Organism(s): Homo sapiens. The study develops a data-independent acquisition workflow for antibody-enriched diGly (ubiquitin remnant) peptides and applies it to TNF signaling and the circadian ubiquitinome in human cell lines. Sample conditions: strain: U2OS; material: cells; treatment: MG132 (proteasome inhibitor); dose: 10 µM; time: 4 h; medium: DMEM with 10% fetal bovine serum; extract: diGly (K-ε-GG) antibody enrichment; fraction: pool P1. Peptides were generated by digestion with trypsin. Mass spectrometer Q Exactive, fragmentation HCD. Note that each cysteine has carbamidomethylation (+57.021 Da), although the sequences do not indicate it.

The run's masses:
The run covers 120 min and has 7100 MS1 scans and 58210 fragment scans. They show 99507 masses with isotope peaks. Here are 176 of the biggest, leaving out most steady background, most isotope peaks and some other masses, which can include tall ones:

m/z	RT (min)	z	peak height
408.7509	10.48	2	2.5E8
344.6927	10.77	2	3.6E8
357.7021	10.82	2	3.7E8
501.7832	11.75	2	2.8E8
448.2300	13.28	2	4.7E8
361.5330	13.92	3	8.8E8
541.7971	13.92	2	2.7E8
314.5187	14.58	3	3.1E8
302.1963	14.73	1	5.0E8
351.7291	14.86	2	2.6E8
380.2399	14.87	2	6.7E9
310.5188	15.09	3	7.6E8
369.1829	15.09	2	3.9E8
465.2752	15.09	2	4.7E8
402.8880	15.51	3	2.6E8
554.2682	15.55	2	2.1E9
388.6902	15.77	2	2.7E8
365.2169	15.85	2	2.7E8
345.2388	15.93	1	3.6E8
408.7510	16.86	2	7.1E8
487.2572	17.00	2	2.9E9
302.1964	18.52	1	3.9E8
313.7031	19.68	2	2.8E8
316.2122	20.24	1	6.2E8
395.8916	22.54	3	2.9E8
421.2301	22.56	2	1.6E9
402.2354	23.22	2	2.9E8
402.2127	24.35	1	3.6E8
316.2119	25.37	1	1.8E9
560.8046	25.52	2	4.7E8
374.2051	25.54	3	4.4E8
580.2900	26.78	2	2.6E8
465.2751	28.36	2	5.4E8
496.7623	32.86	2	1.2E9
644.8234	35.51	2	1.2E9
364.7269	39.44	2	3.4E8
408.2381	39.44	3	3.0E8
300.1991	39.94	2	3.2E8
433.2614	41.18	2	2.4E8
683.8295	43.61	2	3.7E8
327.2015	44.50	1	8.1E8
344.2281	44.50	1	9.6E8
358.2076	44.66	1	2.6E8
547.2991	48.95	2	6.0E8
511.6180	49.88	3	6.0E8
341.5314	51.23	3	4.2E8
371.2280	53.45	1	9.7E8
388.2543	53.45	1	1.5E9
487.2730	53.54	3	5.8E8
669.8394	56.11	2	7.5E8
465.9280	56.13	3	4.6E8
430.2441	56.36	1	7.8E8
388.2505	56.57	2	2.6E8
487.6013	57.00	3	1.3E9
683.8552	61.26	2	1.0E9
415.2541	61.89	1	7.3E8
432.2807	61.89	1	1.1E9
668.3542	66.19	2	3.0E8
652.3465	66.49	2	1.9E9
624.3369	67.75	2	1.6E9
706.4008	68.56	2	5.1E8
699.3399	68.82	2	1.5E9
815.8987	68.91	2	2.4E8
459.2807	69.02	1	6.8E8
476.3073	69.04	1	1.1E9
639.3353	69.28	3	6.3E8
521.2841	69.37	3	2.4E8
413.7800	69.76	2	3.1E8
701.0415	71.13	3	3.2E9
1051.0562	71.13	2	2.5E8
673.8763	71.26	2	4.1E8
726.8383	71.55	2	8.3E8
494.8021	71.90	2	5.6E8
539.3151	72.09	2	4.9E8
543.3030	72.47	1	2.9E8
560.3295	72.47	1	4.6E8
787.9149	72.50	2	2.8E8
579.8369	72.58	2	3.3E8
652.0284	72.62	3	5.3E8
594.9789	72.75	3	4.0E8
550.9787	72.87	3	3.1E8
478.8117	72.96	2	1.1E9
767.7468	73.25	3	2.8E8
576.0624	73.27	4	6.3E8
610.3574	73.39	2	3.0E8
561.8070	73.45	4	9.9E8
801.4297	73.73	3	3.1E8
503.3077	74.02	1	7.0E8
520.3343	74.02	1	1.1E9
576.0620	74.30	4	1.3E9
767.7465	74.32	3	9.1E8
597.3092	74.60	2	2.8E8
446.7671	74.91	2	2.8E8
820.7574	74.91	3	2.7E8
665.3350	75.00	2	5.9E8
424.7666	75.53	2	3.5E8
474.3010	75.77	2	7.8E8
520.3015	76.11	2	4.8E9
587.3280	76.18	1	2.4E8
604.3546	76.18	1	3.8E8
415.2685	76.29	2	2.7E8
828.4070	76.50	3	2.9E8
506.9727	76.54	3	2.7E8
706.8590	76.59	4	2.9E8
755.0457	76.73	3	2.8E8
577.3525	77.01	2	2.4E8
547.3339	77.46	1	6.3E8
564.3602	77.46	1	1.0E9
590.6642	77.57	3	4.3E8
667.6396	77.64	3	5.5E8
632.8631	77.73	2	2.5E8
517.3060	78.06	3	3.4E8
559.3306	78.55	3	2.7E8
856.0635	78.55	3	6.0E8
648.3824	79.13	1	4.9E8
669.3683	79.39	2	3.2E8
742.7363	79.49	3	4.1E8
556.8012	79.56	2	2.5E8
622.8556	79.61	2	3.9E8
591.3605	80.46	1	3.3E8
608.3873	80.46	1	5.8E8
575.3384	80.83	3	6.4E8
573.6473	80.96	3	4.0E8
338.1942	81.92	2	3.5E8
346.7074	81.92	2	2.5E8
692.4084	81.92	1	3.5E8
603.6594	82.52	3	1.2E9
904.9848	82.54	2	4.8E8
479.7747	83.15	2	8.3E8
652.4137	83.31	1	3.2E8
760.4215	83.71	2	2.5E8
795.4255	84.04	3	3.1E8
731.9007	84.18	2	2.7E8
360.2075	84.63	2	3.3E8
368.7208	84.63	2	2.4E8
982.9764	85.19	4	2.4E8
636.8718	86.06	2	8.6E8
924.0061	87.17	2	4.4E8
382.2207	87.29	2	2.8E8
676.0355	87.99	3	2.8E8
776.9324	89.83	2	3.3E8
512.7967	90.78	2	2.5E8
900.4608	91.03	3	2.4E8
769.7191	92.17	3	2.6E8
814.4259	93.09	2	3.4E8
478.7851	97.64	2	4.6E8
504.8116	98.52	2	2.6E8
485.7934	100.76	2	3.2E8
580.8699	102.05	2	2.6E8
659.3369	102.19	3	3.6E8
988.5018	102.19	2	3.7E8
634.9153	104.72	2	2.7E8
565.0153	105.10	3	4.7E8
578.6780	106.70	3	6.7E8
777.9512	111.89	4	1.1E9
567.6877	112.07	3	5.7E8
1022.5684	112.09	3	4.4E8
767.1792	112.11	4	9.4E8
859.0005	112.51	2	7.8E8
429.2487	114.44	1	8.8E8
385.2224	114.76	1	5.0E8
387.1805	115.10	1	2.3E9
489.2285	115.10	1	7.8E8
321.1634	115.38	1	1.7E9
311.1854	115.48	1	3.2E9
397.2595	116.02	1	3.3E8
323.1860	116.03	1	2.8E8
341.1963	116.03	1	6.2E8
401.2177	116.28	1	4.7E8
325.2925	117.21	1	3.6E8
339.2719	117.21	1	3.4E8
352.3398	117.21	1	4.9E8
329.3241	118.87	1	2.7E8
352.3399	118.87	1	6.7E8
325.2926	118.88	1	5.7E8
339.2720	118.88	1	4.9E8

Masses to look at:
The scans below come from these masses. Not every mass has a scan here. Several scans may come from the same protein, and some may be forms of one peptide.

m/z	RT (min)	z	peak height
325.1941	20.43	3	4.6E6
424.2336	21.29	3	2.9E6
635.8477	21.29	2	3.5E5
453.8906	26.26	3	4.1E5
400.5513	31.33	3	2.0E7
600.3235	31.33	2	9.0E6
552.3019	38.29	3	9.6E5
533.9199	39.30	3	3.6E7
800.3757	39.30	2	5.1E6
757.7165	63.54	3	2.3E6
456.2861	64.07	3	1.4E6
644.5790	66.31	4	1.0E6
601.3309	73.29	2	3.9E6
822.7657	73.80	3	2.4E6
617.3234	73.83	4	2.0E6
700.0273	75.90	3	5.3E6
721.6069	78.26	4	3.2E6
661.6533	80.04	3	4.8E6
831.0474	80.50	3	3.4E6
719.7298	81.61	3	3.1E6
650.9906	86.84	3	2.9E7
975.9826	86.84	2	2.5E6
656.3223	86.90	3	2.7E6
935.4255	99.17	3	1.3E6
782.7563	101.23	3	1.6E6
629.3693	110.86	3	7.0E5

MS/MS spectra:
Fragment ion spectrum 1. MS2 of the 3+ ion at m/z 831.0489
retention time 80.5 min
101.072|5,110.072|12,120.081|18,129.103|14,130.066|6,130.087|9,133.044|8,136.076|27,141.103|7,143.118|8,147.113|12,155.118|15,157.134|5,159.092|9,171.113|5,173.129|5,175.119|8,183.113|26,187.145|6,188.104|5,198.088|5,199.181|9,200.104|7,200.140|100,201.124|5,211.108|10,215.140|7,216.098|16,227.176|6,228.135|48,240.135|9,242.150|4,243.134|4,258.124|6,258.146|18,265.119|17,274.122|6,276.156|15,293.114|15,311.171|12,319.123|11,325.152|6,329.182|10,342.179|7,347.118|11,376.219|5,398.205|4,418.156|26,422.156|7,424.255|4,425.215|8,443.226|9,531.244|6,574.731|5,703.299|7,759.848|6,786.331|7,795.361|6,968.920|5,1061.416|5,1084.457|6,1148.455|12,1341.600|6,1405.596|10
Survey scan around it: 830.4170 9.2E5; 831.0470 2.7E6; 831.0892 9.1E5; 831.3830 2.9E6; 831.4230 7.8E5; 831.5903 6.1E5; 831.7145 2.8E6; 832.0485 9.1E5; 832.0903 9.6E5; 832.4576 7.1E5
Labelled peaks:
imm(H)	110.072
y1-H2O	129.103
y1-NH3	130.087
imm(C(cam))	133.044
int. IG-CO	143.118
y1	147.113
imm(W)	159.092
int. IG	171.113
int. SI-CO	173.129
int. SI-H2O	183.113
int. TL-CO	187.145
int. NT-CO	188.104
int. NT-H2O	198.088
a2	200.140
int. SI	201.124
b2-NH3	211.108
int. TL	215.140
int. NT	216.098
b2	228.135
int. AIG	242.150
int. WA	258.124
y2-H2O	258.146
int. LC	274.122
y2	276.156
int. LNT-H2O	311.171
int. CW-CO	319.123
b3-NH3	325.152
int. LNT	329.182
b3	342.179
int. CW	347.118
int. CWA	418.156
b4-H2O	425.215
b4	443.226
int. LCWA	531.244
y10 2+	574.731
y13 2+	703.299
y14 2+	759.848
y6	786.331
y15 2+	795.361
y9	1061.416
y10-CH4SO	1084.457
y10	1148.455
y13-CH4SO	1341.600
y13	1405.596
Candidate sequences:
1. NLNTLCWAIGSISGAM(ox)HEEDEK - 99%
From: Exportin-1 (XPO1, O14980)

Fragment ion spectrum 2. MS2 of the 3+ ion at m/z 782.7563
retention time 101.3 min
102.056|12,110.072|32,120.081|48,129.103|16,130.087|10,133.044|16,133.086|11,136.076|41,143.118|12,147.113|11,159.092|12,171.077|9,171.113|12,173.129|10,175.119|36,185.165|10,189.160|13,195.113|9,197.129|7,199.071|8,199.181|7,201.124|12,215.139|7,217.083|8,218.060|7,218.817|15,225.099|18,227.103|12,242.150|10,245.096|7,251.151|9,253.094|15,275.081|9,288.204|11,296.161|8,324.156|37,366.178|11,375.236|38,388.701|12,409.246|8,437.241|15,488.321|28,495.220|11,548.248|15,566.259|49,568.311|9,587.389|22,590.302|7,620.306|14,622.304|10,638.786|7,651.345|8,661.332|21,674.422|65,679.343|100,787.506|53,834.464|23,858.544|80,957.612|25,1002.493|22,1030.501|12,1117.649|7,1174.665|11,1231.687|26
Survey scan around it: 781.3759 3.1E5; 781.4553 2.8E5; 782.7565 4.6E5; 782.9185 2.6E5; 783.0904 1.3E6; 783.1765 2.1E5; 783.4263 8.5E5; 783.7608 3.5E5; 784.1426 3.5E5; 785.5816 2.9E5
Labelled peaks:
imm(E)	102.056
imm(H)	110.072
imm(C(cam))	133.044
int. IG-CO	143.118
int. IG	171.113
int. LS-CO	173.129
y1	175.119
int. PP	195.113
int. LS	201.124
int. GC	218.060
a2	225.099
int. PE	227.103
int. HL	251.151
b2	253.094
int. GGC	275.081
y2	288.204
int. PPE	324.156
b3	366.178
y3	375.236
b7 2+	388.701
int. LPPE	437.241
y4	488.321
b4	495.220
b5-H2O	548.248
b5	566.259
y5	587.389
a6	651.345
b6-H2O	661.332
y6	674.422
b6	679.343
y7	787.506
y16 2+	834.464
y8	858.544
y9	957.612
b9	1002.493
y10	1117.649
y11	1174.665
y12	1231.687
Candidate sequences:
1. N(deam)HLEALPPEIGGCVALSVLSLR - 98%
From: Protein scribble homolog (SCRIB, Q14160)

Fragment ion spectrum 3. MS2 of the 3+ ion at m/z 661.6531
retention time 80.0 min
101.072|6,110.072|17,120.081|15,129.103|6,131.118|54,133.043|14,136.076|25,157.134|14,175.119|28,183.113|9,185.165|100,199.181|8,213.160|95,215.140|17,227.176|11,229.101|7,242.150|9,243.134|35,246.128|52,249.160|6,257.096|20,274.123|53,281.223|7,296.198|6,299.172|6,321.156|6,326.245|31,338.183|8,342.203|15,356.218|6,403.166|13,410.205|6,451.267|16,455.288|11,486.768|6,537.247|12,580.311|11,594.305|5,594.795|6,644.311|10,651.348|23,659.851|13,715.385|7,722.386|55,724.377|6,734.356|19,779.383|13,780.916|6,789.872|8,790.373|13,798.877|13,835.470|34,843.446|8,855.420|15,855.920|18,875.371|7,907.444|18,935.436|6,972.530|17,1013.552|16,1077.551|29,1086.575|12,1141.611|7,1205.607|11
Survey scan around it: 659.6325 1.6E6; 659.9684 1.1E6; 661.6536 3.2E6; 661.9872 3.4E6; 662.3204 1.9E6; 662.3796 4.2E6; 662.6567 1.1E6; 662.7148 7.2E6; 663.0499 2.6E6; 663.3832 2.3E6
Labelled peaks:
imm(H)	110.072
imm(C(cam))	133.043
imm(Y)	136.076
y1	175.119
a2	246.128
b2	274.123
y2-NH3	321.156
y2	338.183
int. CLE	403.166
y3	451.267
y8 2+	486.768
y4	580.311
y10-NH3 2+	644.311
y5	651.348
y6	722.386
y11 2+	734.356
y12-H2O 2+	789.872
y12-H2O 2+ iso1	790.373
y12 2+	798.877
y7	835.470
y13 2+	855.420
y13 2+ iso1	855.920
y14 2+	935.436
y8	972.530
y9	1086.575
Candidate sequences:
1. ICLEYW(diox)NHLAAELYR - 90%
From: Exportin-1 (XPO1, O14980)

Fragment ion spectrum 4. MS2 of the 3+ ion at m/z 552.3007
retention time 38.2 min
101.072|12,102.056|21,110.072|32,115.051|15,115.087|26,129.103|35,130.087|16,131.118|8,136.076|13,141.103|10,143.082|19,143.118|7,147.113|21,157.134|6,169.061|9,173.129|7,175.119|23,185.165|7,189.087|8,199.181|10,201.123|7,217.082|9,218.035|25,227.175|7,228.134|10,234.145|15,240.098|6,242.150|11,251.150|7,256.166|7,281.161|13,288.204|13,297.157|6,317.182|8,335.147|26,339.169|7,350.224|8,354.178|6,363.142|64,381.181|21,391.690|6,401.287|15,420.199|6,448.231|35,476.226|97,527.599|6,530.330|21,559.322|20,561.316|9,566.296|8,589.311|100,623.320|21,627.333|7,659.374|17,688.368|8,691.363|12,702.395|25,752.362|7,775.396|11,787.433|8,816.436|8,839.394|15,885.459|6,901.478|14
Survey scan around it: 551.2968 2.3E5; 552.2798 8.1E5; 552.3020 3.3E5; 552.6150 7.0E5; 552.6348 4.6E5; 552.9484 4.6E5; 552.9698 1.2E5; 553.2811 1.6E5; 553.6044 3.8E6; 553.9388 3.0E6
Labelled peaks:
imm(Q)	101.072
imm(E)	102.056
a2	115.087
b2	143.082
y1	175.119
b3	256.166
y2	288.204
y3	401.287
y4	530.330
y9-H2O 2+	627.333
y5	659.374
y10-H2O 2+	691.363
y6	787.433
y7	901.478
Candidate sequences:
1. AALQQK(gg)NQEELLR - 99%
From: Mitogen-activated protein kinase kinase kinase 9 (MAP3K9, P80192)

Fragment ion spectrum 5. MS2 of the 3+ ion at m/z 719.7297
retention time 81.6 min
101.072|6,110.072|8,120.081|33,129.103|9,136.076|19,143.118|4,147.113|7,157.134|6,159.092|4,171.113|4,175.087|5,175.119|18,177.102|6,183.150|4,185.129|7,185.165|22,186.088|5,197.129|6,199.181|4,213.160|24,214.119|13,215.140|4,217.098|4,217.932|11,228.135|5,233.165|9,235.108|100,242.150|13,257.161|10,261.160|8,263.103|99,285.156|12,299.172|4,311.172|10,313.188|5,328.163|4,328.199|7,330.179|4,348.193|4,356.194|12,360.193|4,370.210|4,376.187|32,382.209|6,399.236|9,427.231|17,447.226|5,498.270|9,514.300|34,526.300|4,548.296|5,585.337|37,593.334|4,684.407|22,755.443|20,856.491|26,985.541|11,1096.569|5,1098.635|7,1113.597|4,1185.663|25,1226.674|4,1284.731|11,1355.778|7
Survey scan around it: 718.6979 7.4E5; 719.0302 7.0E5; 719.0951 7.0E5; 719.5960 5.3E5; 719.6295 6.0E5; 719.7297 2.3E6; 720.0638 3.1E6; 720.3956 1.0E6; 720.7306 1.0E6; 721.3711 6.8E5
Labelled peaks:
imm(F)	120.081
int. VA-CO	143.118
int. LA-CO	157.134
int. VA	171.113
y1	175.119
int. LA	185.129
int. AGG	186.088
int. GGV	214.119
int. GVA	228.135
int. FL-CO	233.165
a2	235.108
int. LAG	242.150
int. FL	261.160
b2	263.103
int. AGGV	285.156
int. LAGG	299.172
int. VAAA	313.188
int. SK(gg)	330.179
a3	348.193
b3	376.187
y3-H2O	399.236
b4	447.226
y4	514.300
y5	585.337
y10 2+	593.334
y6	684.407
y7	755.443
y8	856.491
y9	1098.635
y10	1185.663
y11	1284.731
y12	1355.778
Candidate sequences:
1. DFLAGGVAAAVSK(gg)TAVAPIER - 99%
From: ADP/ATP translocase 1 (SLC25A4, P12235)

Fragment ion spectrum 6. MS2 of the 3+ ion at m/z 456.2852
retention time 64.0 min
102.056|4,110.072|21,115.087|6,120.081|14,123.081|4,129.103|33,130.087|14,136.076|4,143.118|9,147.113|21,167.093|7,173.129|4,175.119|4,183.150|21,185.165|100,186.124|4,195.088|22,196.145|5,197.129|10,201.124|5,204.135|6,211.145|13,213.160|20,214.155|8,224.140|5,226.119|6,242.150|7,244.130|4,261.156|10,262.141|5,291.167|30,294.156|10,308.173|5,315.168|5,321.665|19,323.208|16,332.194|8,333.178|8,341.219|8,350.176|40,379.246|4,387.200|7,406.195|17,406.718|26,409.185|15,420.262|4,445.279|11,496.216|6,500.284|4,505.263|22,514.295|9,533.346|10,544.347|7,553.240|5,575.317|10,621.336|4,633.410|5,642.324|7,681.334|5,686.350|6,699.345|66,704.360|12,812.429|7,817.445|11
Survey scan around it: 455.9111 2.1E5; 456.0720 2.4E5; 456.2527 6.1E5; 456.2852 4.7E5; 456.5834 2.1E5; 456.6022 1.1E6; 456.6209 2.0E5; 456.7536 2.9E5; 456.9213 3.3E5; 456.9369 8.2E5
Labelled peaks:
y1-H2O	129.103
y1-NH3	130.087
y1	147.113
a2	173.129
b2	201.124
y2-NH3	244.130
y2	261.156
y3-NH3	315.168
y3	332.194
y4	445.279
b4	500.284
y5	544.347
Candidate sequences:
1. ISGK(gg)PILVLANK - 90%
From: ADP-ribosylation factor-like protein 13B (ARL13B, Q3SXY8)

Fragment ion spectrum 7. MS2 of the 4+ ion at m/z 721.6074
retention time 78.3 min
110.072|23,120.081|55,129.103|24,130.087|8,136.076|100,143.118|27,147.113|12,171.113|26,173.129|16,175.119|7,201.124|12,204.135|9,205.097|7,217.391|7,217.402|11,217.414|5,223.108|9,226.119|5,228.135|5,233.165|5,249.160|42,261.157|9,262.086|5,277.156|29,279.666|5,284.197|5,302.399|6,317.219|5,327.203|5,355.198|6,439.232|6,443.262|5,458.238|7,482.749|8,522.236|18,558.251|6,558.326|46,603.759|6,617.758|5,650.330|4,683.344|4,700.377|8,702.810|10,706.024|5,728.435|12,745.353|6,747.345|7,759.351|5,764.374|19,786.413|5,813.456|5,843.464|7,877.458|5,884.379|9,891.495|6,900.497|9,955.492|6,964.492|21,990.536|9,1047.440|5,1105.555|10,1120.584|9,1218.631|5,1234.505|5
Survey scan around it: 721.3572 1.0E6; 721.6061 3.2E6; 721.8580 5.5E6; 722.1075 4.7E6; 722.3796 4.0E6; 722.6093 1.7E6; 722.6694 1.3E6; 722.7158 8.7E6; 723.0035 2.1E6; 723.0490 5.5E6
Labelled peaks:
imm(H)	110.072
imm(F)	120.081
y1-H2O	129.103
y1-NH3	130.087
imm(Y)	136.076
a2	143.118
y1	147.113
b2	171.113
int. LS-CO	173.129
int. LS	201.124
int. FG	205.097
int. NL	228.135
int. LY-CO	249.160
y2	261.157
int. M(ox)N	262.086
int. LY	277.156
b3	284.197
y6 2+	439.232
int. SLK(gg)	443.262
y4-CH4SO	458.238
y7 2+	482.749
y4	522.236
y5-CH4SO	700.377
b12 2+	702.810
b13 2+	759.351
y5	764.374
y6-CH4SO	813.456
y6	877.458
y7-CH4SO	900.497
y7	964.492
y9	1120.584
Candidate sequences:
1. LGLSDM(ox)NLYDHELVFGVSLK(gg)NM(ox)NK - 99%
From: Bleomycin hydrolase (BLMH, Q13867)

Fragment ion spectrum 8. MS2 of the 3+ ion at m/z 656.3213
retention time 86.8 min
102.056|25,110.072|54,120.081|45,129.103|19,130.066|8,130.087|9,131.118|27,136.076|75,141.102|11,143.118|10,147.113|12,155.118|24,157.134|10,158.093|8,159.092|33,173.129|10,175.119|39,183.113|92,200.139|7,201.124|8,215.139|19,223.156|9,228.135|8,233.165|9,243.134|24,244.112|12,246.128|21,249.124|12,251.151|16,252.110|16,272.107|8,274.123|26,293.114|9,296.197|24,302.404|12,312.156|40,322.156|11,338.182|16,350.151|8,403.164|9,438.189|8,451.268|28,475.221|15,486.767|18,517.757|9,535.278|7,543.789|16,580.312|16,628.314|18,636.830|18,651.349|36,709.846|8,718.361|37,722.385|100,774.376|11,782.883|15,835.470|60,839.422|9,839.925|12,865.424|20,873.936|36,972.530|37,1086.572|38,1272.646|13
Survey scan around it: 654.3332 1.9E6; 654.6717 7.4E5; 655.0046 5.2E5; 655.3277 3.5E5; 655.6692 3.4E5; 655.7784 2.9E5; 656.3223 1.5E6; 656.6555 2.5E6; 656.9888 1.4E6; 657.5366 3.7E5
Labelled peaks: none
Candidate sequences: no peptide assigned

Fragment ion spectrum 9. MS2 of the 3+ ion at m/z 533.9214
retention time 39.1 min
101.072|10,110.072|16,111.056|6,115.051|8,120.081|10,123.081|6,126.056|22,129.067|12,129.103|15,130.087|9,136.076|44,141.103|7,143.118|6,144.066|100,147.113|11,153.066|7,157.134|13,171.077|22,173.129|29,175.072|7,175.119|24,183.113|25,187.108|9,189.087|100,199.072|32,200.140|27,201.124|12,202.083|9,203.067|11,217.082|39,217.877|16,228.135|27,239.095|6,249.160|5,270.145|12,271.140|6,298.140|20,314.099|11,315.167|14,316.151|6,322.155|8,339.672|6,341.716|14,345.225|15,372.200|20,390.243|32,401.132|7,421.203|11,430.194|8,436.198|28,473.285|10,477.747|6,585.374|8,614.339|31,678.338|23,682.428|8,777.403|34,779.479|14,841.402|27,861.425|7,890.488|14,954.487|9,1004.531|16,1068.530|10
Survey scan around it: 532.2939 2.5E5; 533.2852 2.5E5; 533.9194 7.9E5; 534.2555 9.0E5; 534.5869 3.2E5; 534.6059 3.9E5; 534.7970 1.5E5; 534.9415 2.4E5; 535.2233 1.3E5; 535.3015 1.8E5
Labelled peaks:
imm(Y)	136.076
y2-NH3 2+	153.066
y1	175.119
a2	189.087
b2-H2O	199.072
b2	217.082
int. DSI-H2O	298.140
b3-H2O	314.099
int. SIN	315.167
int. DSI	316.151
y2	322.155
y4 2+	339.672
y3-CH4SO	372.200
b4-H2O	401.132
y5 2+	421.203
int. DSIN	430.194
y3	436.198
y6 2+	477.747
y4-CH4SO	614.339
y4	678.338
y5-CH4SO	777.403
y5	841.402
y6-CH4SO	890.488
y6	954.487
y7-CH4SO	1004.531
y7	1068.530
Candidate sequences:
1. DTDSINLYK(gg)NM(ox)R - 99%
From: Exportin-1 (XPO1, O14980)

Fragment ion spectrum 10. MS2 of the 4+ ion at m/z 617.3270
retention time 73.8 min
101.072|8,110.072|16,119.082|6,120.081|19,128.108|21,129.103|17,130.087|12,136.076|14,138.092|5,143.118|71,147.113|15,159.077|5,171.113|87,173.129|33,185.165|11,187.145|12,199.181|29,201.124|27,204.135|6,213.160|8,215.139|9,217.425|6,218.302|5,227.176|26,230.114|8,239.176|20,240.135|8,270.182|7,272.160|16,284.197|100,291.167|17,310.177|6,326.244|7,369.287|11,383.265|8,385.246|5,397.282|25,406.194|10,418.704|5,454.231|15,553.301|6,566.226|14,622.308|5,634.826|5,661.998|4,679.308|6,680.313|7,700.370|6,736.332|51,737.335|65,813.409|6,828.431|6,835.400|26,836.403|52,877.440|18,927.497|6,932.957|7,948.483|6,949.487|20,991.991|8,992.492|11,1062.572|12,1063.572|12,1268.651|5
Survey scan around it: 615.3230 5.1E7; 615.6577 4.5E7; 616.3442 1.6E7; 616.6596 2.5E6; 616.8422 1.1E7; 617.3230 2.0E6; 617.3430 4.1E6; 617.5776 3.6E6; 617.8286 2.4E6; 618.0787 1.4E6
Labelled peaks:
imm(Q)	101.072
imm(H)	110.072
imm(F)	120.081
y1-H2O	129.103
y1-NH3	130.087
imm(Y)	136.076
y1	147.113
a2	173.129
b2	201.124
b3-H2O	240.135
int. TGI	272.160
int. GII	284.197
y2	310.177
int. TGII	385.246
y4	454.231
y5	553.301
y11 2+	634.826
y6	700.370
y13 2+	813.409
y7	828.431
y15 2+	877.440
y8	927.497
y16-NH3 2+	932.957
y17 2+	991.991
y17 2+ iso1	992.492
y11	1268.651
Candidate sequences:
1. VTGIITQGAK(gg)DFGHVQFVGSYK - 99%
From: EGF-like repeat and discoidin I-like domain-containing protein 3 (EDIL3, O43854)

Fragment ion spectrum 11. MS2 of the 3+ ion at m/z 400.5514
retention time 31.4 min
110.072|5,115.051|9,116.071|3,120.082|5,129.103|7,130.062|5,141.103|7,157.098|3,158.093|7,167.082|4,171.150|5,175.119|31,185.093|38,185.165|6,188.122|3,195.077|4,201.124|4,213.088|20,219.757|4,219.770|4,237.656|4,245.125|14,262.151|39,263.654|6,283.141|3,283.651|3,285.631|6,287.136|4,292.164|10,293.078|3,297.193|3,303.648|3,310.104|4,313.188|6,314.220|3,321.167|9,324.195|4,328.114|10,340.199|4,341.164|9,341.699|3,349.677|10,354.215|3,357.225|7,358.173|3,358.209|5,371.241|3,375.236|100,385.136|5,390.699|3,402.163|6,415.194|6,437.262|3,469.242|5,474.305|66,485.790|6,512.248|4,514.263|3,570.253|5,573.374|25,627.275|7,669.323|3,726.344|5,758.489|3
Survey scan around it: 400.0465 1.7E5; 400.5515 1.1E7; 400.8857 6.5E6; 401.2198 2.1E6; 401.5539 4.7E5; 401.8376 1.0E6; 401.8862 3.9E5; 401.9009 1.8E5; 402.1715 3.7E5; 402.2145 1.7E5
Labelled peaks:
y1-NH3	158.093
y1	175.119
a2	185.093
y3 2+	188.122
b2-H2O	195.077
int. LS	201.124
b2	213.088
y4 2+	237.656
y2-NH3	245.125
y2	262.151
b3-H2O	310.104
b3	328.114
y3-H2O	357.225
y3-NH3	358.209
y3	375.236
b4	385.136
int. DGK(gg)	415.194
y4	474.305
int. PDGK(gg)	512.248
int. DGK(gg)V	514.263
y5	573.374
b5	627.275
b6	726.344
Candidate sequences:
1. DPDGK(gg)VVLSR - 99%
From: Transmembrane emp24 domain-containing protein 4 (TMED4, Q7Z7H5)

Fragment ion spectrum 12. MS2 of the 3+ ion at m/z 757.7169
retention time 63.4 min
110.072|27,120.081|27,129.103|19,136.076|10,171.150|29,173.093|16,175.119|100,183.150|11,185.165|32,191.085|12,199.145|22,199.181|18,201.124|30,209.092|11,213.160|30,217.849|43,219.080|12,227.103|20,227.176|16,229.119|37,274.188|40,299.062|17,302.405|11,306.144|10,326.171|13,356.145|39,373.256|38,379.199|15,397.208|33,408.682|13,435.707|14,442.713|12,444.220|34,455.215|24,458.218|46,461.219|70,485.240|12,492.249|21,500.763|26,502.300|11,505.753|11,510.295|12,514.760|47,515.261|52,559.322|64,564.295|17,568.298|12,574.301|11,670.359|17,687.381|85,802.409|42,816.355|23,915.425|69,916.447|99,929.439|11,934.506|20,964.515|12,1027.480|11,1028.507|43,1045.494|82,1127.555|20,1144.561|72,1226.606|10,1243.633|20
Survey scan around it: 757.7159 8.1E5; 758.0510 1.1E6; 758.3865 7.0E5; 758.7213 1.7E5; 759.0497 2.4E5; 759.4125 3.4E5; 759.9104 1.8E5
Labelled peaks:
int. VV-CO	171.150
y1	175.119
int. VL-CO	185.165
a2	191.085
int. VV	199.145
int. EV-CO	201.124
int. PE-H2O	209.092
int. VL	213.160
b2	219.080
int. PE	227.103
int. EV	229.119
y2	274.188
int. PEE	356.145
y3	373.256
b6 2+	408.682
int. PEEV	455.215
b7 2+	458.218
b3	461.219
y4	502.300
b8-H2O 2+	505.753
b8 2+	514.760
b8 2+ iso1	515.261
y5	559.322
b9 2+	564.295
int. PEEVL	568.298
y6-NH3	670.359
y6	687.381
y7	802.409
b6	816.355
b7	915.425
y8	916.447
b8-CH4SO	964.515
y9-H2O	1027.480
b8	1028.507
y9	1045.494
y10	1144.561
y11-NH3	1226.606
y11	1243.633
Candidate sequences:
1. M(ox)AK(gg)PEEVLVVENDQGEVVR - 99%
From: Exportin-1 (XPO1, O14980)

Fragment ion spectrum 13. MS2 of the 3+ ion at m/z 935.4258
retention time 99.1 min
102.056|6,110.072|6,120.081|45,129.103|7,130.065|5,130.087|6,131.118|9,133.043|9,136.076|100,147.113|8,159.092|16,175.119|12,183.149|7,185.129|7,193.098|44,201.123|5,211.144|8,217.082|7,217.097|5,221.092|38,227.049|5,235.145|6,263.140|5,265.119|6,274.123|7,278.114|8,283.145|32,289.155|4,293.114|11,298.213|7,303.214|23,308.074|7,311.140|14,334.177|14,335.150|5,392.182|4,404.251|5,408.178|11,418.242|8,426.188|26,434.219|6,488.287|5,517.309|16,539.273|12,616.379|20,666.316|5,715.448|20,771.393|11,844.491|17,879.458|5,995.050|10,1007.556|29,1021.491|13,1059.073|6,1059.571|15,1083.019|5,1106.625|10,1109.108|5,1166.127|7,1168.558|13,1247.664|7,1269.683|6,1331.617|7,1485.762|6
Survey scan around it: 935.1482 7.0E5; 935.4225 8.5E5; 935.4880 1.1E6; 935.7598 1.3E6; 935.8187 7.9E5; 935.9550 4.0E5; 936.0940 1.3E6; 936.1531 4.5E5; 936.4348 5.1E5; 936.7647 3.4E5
Labelled peaks:
imm(E)	102.056
imm(F)	120.081
y1-H2O	129.103
y1-NH3	130.087
imm(C(cam))	133.043
imm(Y)	136.076
y1	147.113
imm(W)	159.092
a2	193.098
int. TD	217.082
b2	221.092
int. YV-CO	235.145
int. YV	263.140
int. EY-CO	265.119
int. LC	274.123
int. EY	293.114
int. VVV	298.213
y2	303.214
int. CM(ox)	308.074
b3	334.177
int. EYV	392.182
y3	418.242
y4	517.309
y5	616.379
y6	715.448
y7	844.491
y8	1007.556
y9	1106.625
y10	1269.683
y12	1485.762
Candidate sequences:
1. GYLCM(ox)TDEWFSEYVYEVVVDRK - 99%
From: Bleomycin hydrolase (BLMH, Q13867)

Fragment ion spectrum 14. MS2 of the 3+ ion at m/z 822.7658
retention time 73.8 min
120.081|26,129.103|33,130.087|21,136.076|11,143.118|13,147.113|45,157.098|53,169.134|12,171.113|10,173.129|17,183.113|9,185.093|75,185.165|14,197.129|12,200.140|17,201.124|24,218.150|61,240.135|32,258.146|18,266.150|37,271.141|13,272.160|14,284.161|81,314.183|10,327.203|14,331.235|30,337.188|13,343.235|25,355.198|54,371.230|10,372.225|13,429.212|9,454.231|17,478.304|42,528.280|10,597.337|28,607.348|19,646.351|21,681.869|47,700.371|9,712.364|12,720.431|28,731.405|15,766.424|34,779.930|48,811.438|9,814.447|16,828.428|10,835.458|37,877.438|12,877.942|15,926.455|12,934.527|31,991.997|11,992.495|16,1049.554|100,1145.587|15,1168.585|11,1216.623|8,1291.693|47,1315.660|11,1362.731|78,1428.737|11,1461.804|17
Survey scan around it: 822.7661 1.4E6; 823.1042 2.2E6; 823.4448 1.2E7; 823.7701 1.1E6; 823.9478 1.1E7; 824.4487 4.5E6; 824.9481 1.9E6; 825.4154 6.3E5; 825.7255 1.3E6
Same neutral mass as scan 10, in a different charge state and at about the same time. Shared peaks include that scan's b2, y1, y4, y6, y7, y15 2+ and y17 2+.
Labelled peaks:
imm(F)	120.081
y1-H2O	129.103
y1-NH3	130.087
imm(Y)	136.076
y1	147.113
a2	173.129
b2-H2O	183.113
b2	201.124
b3-H2O	240.135
b3	258.146
a4	343.235
b4	371.230
y4	454.231
y6	700.371
y7	828.428
y15 2+	877.438
y15 2+ iso1	877.942
y17 2+	991.997
y17 2+ iso1	992.495
Candidate sequences:
1. VTGIITQGAK(gg)DFGHVQFVGSYK - 90%
From: EGF-like repeat and discoidin I-like domain-containing protein 3 (EDIL3, O43854)

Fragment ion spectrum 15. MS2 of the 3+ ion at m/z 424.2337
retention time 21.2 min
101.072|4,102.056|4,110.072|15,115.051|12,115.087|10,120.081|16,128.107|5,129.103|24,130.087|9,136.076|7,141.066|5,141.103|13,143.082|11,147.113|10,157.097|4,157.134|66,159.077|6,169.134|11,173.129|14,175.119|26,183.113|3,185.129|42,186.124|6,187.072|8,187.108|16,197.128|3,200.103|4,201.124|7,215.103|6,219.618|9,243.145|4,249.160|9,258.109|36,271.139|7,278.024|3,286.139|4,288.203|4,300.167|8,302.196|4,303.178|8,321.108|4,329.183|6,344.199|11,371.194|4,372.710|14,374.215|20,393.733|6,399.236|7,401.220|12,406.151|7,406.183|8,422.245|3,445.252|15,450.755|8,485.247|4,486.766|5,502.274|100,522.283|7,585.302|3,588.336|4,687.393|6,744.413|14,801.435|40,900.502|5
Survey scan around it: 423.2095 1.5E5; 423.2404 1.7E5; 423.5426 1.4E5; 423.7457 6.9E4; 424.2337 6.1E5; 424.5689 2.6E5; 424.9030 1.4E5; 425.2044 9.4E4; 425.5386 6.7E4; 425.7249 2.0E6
Labelled peaks:
imm(Q)	101.072
int. AA-CO	115.087
int. VG-CO	129.103
int. AA	143.082
int. VG	157.097
a2	157.134
int. AD-CO	159.077
y1	175.119
b2	185.129
int. AD	187.072
int. DV-CO	187.108
int. AQ	200.103
int. DV	215.103
int. AAD	258.109
int. AAQ	271.139
int. ADV	286.139
int. GK(gg)	300.167
y2	303.178
b4	371.194
y6 2+	372.710
y3	374.215
int. VGK(gg)	399.236
y7 2+	401.220
y4	445.252
y8 2+	450.755
y5-NH3	485.247
y5	502.274
y6	744.413
y7	801.435
y8	900.502
Candidate sequences:
1. LAADVGK(gg)GAAQR - 99%
From: ADP/ATP translocase 1 (SLC25A4, P12235)

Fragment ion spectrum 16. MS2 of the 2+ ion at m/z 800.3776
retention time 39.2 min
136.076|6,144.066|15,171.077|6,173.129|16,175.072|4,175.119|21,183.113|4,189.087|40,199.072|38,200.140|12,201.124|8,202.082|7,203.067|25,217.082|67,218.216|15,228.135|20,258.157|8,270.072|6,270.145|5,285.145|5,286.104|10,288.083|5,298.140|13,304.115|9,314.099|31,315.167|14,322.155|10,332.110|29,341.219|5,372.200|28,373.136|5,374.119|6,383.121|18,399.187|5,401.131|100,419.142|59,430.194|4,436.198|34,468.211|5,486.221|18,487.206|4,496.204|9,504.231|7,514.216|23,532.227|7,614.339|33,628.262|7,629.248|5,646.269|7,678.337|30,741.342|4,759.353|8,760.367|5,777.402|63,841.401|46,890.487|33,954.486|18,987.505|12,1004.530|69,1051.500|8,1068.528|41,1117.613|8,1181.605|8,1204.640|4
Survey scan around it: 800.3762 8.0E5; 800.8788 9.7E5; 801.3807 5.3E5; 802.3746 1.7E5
The same neutral mass as scan 9, at another charge and at about the same time. Recurring here: scan 9's b2, y1, y2, y3, y4, y5, y6 and y7.
Labelled peaks:
imm(Y)	136.076
int. SI-CO	173.129
int. DS-CO	175.072
y1	175.119
int. SI-H2O	183.113
a2	189.087
b2-H2O	199.072
int. IN-CO	200.140
int. SI	201.124
int. DS	203.067
b2	217.082
int. IN	228.135
y2-CH4SO	258.157
a3	304.115
b3-H2O	314.099
int. SIN	315.167
y2	322.155
b3	332.110
int. INL	341.219
y3-CH4SO	372.200
b4-H2O	401.131
b4	419.142
int. DSIN	430.194
y3	436.198
a5	504.231
b5-H2O	514.216
b5	532.227
y4-CH4SO	614.339
b6-H2O	628.262
b6-NH3	629.248
b6	646.269
y4	678.337
b7-H2O	741.342
b7	759.353
y5-CH4SO	777.402
y5	841.401
y6-CH4SO	890.487
y6	954.486
y7-CH4SO	1004.530
y7-NH3	1051.500
y7	1068.528
y8-CH4SO	1117.613
y8	1181.605
y9-CH4SO	1204.640
Candidate sequences:
1. DTDSINLYK(gg)NM(ox)R - 99%
From: Exportin-1 (XPO1, O14980)

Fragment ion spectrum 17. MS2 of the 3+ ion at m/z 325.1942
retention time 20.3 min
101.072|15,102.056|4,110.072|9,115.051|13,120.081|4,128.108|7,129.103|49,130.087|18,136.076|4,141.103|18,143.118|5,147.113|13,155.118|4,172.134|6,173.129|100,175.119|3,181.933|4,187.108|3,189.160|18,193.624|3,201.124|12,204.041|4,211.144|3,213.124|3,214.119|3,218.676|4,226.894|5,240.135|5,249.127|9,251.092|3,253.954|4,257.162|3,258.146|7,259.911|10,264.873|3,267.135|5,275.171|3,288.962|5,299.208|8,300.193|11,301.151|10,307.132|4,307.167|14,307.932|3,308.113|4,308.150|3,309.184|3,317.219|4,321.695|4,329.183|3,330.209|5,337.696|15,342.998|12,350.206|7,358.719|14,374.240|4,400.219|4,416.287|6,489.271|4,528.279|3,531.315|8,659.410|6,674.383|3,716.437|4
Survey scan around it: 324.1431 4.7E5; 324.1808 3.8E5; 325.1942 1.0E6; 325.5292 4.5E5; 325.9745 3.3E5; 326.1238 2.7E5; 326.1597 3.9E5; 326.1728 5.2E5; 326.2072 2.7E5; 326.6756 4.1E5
Labelled peaks:
imm(Q)	101.072
y1-H2O	129.103
y1-NH3	130.087
y1	147.113
a2	173.129
b2	201.124
b3-H2O	240.135
y3-H2O	257.162
b3	258.146
y3	275.171
y6 2+	309.184
y7-NH3 2+	350.206
y7 2+	358.719
int. ITQG	400.219
y7	716.437
Candidate sequences:
1. VTGVITQGAK - 65%
From: EGF-like repeat and discoidin I-like domain-containing protein 3 (EDIL3, O43854), if the peptide is right

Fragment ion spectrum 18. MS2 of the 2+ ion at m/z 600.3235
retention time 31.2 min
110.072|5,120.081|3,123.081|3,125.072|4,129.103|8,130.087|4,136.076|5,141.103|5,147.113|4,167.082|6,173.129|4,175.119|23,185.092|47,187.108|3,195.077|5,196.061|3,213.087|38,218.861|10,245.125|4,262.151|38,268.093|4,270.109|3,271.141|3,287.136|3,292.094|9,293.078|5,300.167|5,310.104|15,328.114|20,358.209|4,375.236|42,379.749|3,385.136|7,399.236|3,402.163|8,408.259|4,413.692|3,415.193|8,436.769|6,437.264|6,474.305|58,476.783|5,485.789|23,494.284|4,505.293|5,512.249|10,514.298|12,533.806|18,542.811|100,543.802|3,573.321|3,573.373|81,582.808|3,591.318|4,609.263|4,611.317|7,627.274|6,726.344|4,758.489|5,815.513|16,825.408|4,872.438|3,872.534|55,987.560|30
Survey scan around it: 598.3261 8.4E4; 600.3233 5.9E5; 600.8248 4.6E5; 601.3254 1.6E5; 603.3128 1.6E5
The same neutral mass as scan 11, in a different charge state and at about the same time. Shared peaks include scan 11's b4, b5, b6, y1, y2, y3, y4 and y5.
Labelled peaks:
y1	175.119
a2	185.092
b2-H2O	195.077
b2	213.087
y2-NH3	245.125
y2	262.151
int. PDG	270.109
int. GK(gg)	300.167
b3-H2O	310.104
b3	328.114
y3-NH3	358.209
y3	375.236
b4	385.136
int. GK(gg)V	399.236
y6 2+	408.259
int. DGK(gg)	415.193
y7 2+	436.769
y4	474.305
y8 2+	494.284
int. PDGK(gg)	512.249
y9-H2O 2+	533.806
y9 2+	542.811
y5	573.373
p-H2O 2+	591.318
b5-H2O	609.263
int. PDGK(gg)V	611.317
b5	627.274
b6	726.344
y6	815.513
b7	825.408
y7	872.534
y8	987.560
Candidate sequences:
1. DPDGK(gg)VVLSR - 99%
From: Transmembrane emp24 domain-containing protein 4 (TMED4, Q7Z7H5)

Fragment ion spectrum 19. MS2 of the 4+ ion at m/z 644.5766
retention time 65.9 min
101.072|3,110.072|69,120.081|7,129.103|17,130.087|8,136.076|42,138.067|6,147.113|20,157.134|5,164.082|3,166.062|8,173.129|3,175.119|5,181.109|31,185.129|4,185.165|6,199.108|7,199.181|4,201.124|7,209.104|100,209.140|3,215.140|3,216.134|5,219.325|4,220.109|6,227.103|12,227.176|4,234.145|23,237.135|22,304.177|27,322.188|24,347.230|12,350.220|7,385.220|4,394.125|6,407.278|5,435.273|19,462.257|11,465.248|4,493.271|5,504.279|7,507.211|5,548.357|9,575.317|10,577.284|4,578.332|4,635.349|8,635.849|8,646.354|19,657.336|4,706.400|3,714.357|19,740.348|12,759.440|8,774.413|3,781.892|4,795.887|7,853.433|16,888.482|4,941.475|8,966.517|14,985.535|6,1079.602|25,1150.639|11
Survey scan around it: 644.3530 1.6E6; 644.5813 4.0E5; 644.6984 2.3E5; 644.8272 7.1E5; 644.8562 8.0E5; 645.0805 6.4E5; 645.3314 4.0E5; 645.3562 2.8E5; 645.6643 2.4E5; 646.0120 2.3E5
Labelled peaks:
imm(Q)	101.072
imm(H)	110.072
y1-H2O	129.103
y1-NH3	130.087
imm(Y)	136.076
y1	147.113
a2	209.140
b2	237.135
b3	350.220
int. AAK(gg)	385.220
b4	465.248
y8 2+	493.271
y3	504.279
y4	575.317
b5	578.332
y5	646.354
b12 2+	657.336
b13 2+	714.357
y6	759.440
b14 2+	795.887
y7	888.482
y8	985.535
Candidate sequences:
1. VHLDIQVGEHANNYPEIAAK(gg)DK - 99%
From: Transmembrane emp24 domain-containing protein 4 (TMED4, Q7Z7H5)
Probably mixed in: HALIIYDDLSK (2+), giving b2 209.104, y2 234.145, b3 322.188, y3 347.230, b4 435.273, y4 462.257, b5 548.357, y5 577.284, y6 740.348, y7 853.433, b8 941.475, y8 966.517, y9 1079.602, y10 1150.639

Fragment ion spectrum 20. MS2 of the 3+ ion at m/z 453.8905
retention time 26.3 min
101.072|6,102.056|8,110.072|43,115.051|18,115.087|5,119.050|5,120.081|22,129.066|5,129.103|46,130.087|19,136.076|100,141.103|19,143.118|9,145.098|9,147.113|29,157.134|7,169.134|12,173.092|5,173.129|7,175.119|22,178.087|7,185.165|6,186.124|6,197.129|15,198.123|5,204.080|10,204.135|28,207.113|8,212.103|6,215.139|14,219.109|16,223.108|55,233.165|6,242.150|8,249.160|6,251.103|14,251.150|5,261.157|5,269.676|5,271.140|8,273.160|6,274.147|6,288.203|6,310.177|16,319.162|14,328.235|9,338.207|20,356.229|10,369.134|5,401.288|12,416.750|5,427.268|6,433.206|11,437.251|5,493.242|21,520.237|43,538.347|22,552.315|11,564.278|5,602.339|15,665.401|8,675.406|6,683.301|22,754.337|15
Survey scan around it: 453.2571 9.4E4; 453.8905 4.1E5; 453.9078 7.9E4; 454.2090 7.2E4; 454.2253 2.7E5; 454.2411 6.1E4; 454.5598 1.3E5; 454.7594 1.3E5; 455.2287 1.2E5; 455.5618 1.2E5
Labelled peaks:
y1-H2O	129.103
y1-NH3	130.087
imm(Y)	136.076
y1	147.113
y2-H2O	186.124
y2	204.135
a2	223.108
b2	251.103
y3	319.162
int. K(gg)IA	427.268
y4	433.206
b3	493.242
y5	520.237
y6	683.301
y7	754.337
Candidate sequences:
1. SYK(gg)IAYSNDGK - 99%
From: EGF-like repeat and discoidin I-like domain-containing protein 3 (EDIL3, O43854)

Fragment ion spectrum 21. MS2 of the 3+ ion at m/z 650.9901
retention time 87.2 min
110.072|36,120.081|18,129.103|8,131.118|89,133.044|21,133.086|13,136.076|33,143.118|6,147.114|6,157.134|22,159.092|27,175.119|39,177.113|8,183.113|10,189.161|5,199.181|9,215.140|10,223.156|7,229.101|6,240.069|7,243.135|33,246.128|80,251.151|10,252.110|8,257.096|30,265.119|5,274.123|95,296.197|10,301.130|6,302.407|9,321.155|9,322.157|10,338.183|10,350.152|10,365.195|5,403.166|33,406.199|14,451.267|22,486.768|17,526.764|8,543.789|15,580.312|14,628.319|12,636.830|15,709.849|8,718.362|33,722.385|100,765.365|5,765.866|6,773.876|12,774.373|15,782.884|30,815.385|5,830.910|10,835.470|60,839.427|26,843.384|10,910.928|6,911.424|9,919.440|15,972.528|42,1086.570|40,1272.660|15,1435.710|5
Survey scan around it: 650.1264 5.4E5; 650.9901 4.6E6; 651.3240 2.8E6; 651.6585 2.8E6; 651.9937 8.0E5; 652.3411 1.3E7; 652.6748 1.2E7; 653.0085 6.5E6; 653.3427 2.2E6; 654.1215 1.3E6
Relative to scan 3, this peptide measures about 31.99 Da lighter. The peaks in common include that scan's y2, y3, y4, y6, y7, y8, y8 2+ and y9. Moved by the same mass, divided by the ion's charge: that scan's y11 2+ to 718.362, y12 2+ to 782.884, y13 2+ to 839.427, y14 2+ to 919.440.
Labelled peaks:
imm(H)	110.072
imm(C(cam))	133.044
imm(Y)	136.076
imm(W)	159.092
y1	175.119
int. LE-CO	215.140
int. HL-CO	223.156
int. LE	243.135
a2	246.128
int. HL	251.151
int. NH	252.110
b2	274.123
int. WN	301.130
y2-NH3	321.155
int. YW-CO	322.157
y2	338.183
int. YW	350.152
int. NHL	365.195
int. CLE	403.166
int. LEY	406.199
y3	451.267
y8 2+	486.768
y9 2+	543.789
y4	580.312
y10-NH3 2+	628.319
y10 2+	636.830
y11-NH3 2+	709.849
y11 2+	718.362
y6	722.385
y12-H2O 2+	773.876
y12-NH3 2+	774.373
y12 2+	782.884
y13-NH3 2+	830.910
y7	835.470
y13 2+	839.427
y14-NH3 2+	910.928
y14-NH3 2+ iso1	911.424
y14 2+	919.440
y8	972.528
y9	1086.570
y10	1272.660
y11	1435.710
Candidate sequences:
1. ICLEYWNHLAAELYR - 99%
From: Exportin-1 (XPO1, O14980)

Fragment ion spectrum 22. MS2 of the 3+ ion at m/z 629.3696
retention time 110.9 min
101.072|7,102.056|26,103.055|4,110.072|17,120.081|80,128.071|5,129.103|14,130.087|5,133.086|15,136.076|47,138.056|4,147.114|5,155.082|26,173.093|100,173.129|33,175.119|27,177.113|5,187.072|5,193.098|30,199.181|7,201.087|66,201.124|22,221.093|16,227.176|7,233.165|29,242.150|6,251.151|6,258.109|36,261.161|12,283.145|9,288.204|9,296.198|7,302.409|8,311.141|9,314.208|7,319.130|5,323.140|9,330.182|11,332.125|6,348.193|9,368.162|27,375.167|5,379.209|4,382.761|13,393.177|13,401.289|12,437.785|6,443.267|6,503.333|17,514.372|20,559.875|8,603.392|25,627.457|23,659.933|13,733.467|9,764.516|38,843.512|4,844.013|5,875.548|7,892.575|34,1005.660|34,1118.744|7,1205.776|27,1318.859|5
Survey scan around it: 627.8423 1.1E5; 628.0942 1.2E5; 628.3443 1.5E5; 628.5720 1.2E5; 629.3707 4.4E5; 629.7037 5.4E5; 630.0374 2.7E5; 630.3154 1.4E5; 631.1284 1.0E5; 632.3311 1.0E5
Labelled peaks:
imm(Q)	101.072
imm(E)	102.056
imm(H)	110.072
imm(F)	120.081
imm(Y)	136.076
a2	173.093
int. IS-CO	173.129
y1	175.119
int. EG	187.072
int. GY-CO	193.098
int. IL-CO	199.181
b2	201.087
int. IS	201.124
int. GY	221.093
int. IL	227.176
int. FI-CO	233.165
int. LQ	242.150
int. HL	251.151
b3	258.109
int. FI	261.161
int. YF-CO	283.145
y2	288.204
int. ISI-H2O	296.198
int. YF	311.141
int. ISI	314.208
int. FIS-H2O	330.182
int. FIS	348.193
int. GYF	368.162
int. LQH	379.209
y6 2+	382.761
y3	401.289
y8 2+	503.333
y4	514.372
y9 2+	559.875
y10 2+	603.392
y5	627.457
y11 2+	659.933
y12 2+	733.467
y6	764.516
y14 2+	843.512
y14 2+ iso1	844.013
y7-NH3	875.548
y7	892.575
y8	1005.660
y9	1118.744
y10	1205.776
y11	1318.859
Candidate sequences:
1. AEGYFISILQHLLLIR - 99%
From: Protein diaphanous homolog 3 (DIAPH3, Q9NSV4)

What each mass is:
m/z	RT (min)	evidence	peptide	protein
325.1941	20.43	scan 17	VTGVITQGAK (uncertain)	EDIL3, if the peptide is right
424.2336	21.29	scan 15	LAADVGK(gg)GAAQR	SLC25A4
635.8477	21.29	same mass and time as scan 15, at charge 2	LAADVGK(gg)GAAQR	SLC25A4
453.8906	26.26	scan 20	SYK(gg)IAYSNDGK	EDIL3
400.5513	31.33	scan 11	DPDGK(gg)VVLSR	TMED4
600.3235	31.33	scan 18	DPDGK(gg)VVLSR	TMED4
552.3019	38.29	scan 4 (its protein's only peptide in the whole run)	AALQQK(gg)NQEELLR	MAP3K9 (rests on one peptide)
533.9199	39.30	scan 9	DTDSINLYK(gg)NM(ox)R	XPO1
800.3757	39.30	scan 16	DTDSINLYK(gg)NM(ox)R	XPO1
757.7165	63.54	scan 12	M(ox)AK(gg)PEEVLVVENDQGEVVR	XPO1
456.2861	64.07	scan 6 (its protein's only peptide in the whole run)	ISGK(gg)PILVLANK	ARL13B (rests on one peptide)
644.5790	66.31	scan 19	VHLDIQVGEHANNYPEIAAK(gg)DK	TMED4
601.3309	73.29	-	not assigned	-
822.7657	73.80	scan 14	VTGIITQGAK(gg)DFGHVQFVGSYK	EDIL3
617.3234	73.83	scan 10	VTGIITQGAK(gg)DFGHVQFVGSYK	EDIL3
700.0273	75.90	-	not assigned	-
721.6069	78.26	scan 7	LGLSDM(ox)NLYDHELVFGVSLK(gg)NM(ox)NK	BLMH
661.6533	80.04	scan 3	ICLEYW(diox)NHLAAELYR	XPO1
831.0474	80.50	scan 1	NLNTLCWAIGSISGAM(ox)HEEDEK	XPO1
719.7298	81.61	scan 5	DFLAGGVAAAVSK(gg)TAVAPIER	SLC25A4
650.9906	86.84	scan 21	ICLEYWNHLAAELYR	XPO1
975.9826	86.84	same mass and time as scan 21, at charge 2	ICLEYWNHLAAELYR	XPO1
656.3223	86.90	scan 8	not assigned	-
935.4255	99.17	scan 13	GYLCM(ox)TDEWFSEYVYEVVVDRK	BLMH
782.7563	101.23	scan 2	N(deam)HLEALPPEIGGCVALSVLSLR	SCRIB
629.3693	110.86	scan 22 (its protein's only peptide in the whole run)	AEGYFISILQHLLLIR	DIAPH3 (rests on one peptide)

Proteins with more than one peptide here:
- Scans 1, 3, 9, 12, 16 and 21: 4 peptides of Exportin-1 (XPO1, O14980). These scans cover residues 368-382, 424-442, 447-458 and 493-514 of its 1071 residues.
- Scans 5 and 15: 2 peptides of ADP/ATP translocase 1 (SLC25A4, P12235). These scans cover residues 11-31 and 141-152 of its 298 residues.
- Scans 7 and 13: 2 peptides of Bleomycin hydrolase (BLMH, Q13867). These scans cover residues 336-359 and 406-427 of its 455 residues.
- Scans 10, 14 and 20: 2 peptides of EGF-like repeat and discoidin I-like domain-containing protein 3 (EDIL3, O43854). These scans cover residues 245-255 and 388-409 of its 480 residues. Scan 17 may belong here too.
- Scans 11, 18 and 19: 2 peptides of Transmembrane emp24 domain-containing protein 4 (TMED4, Q7Z7H5). These scans cover residues 83-92 and 131-152 of its 227 residues.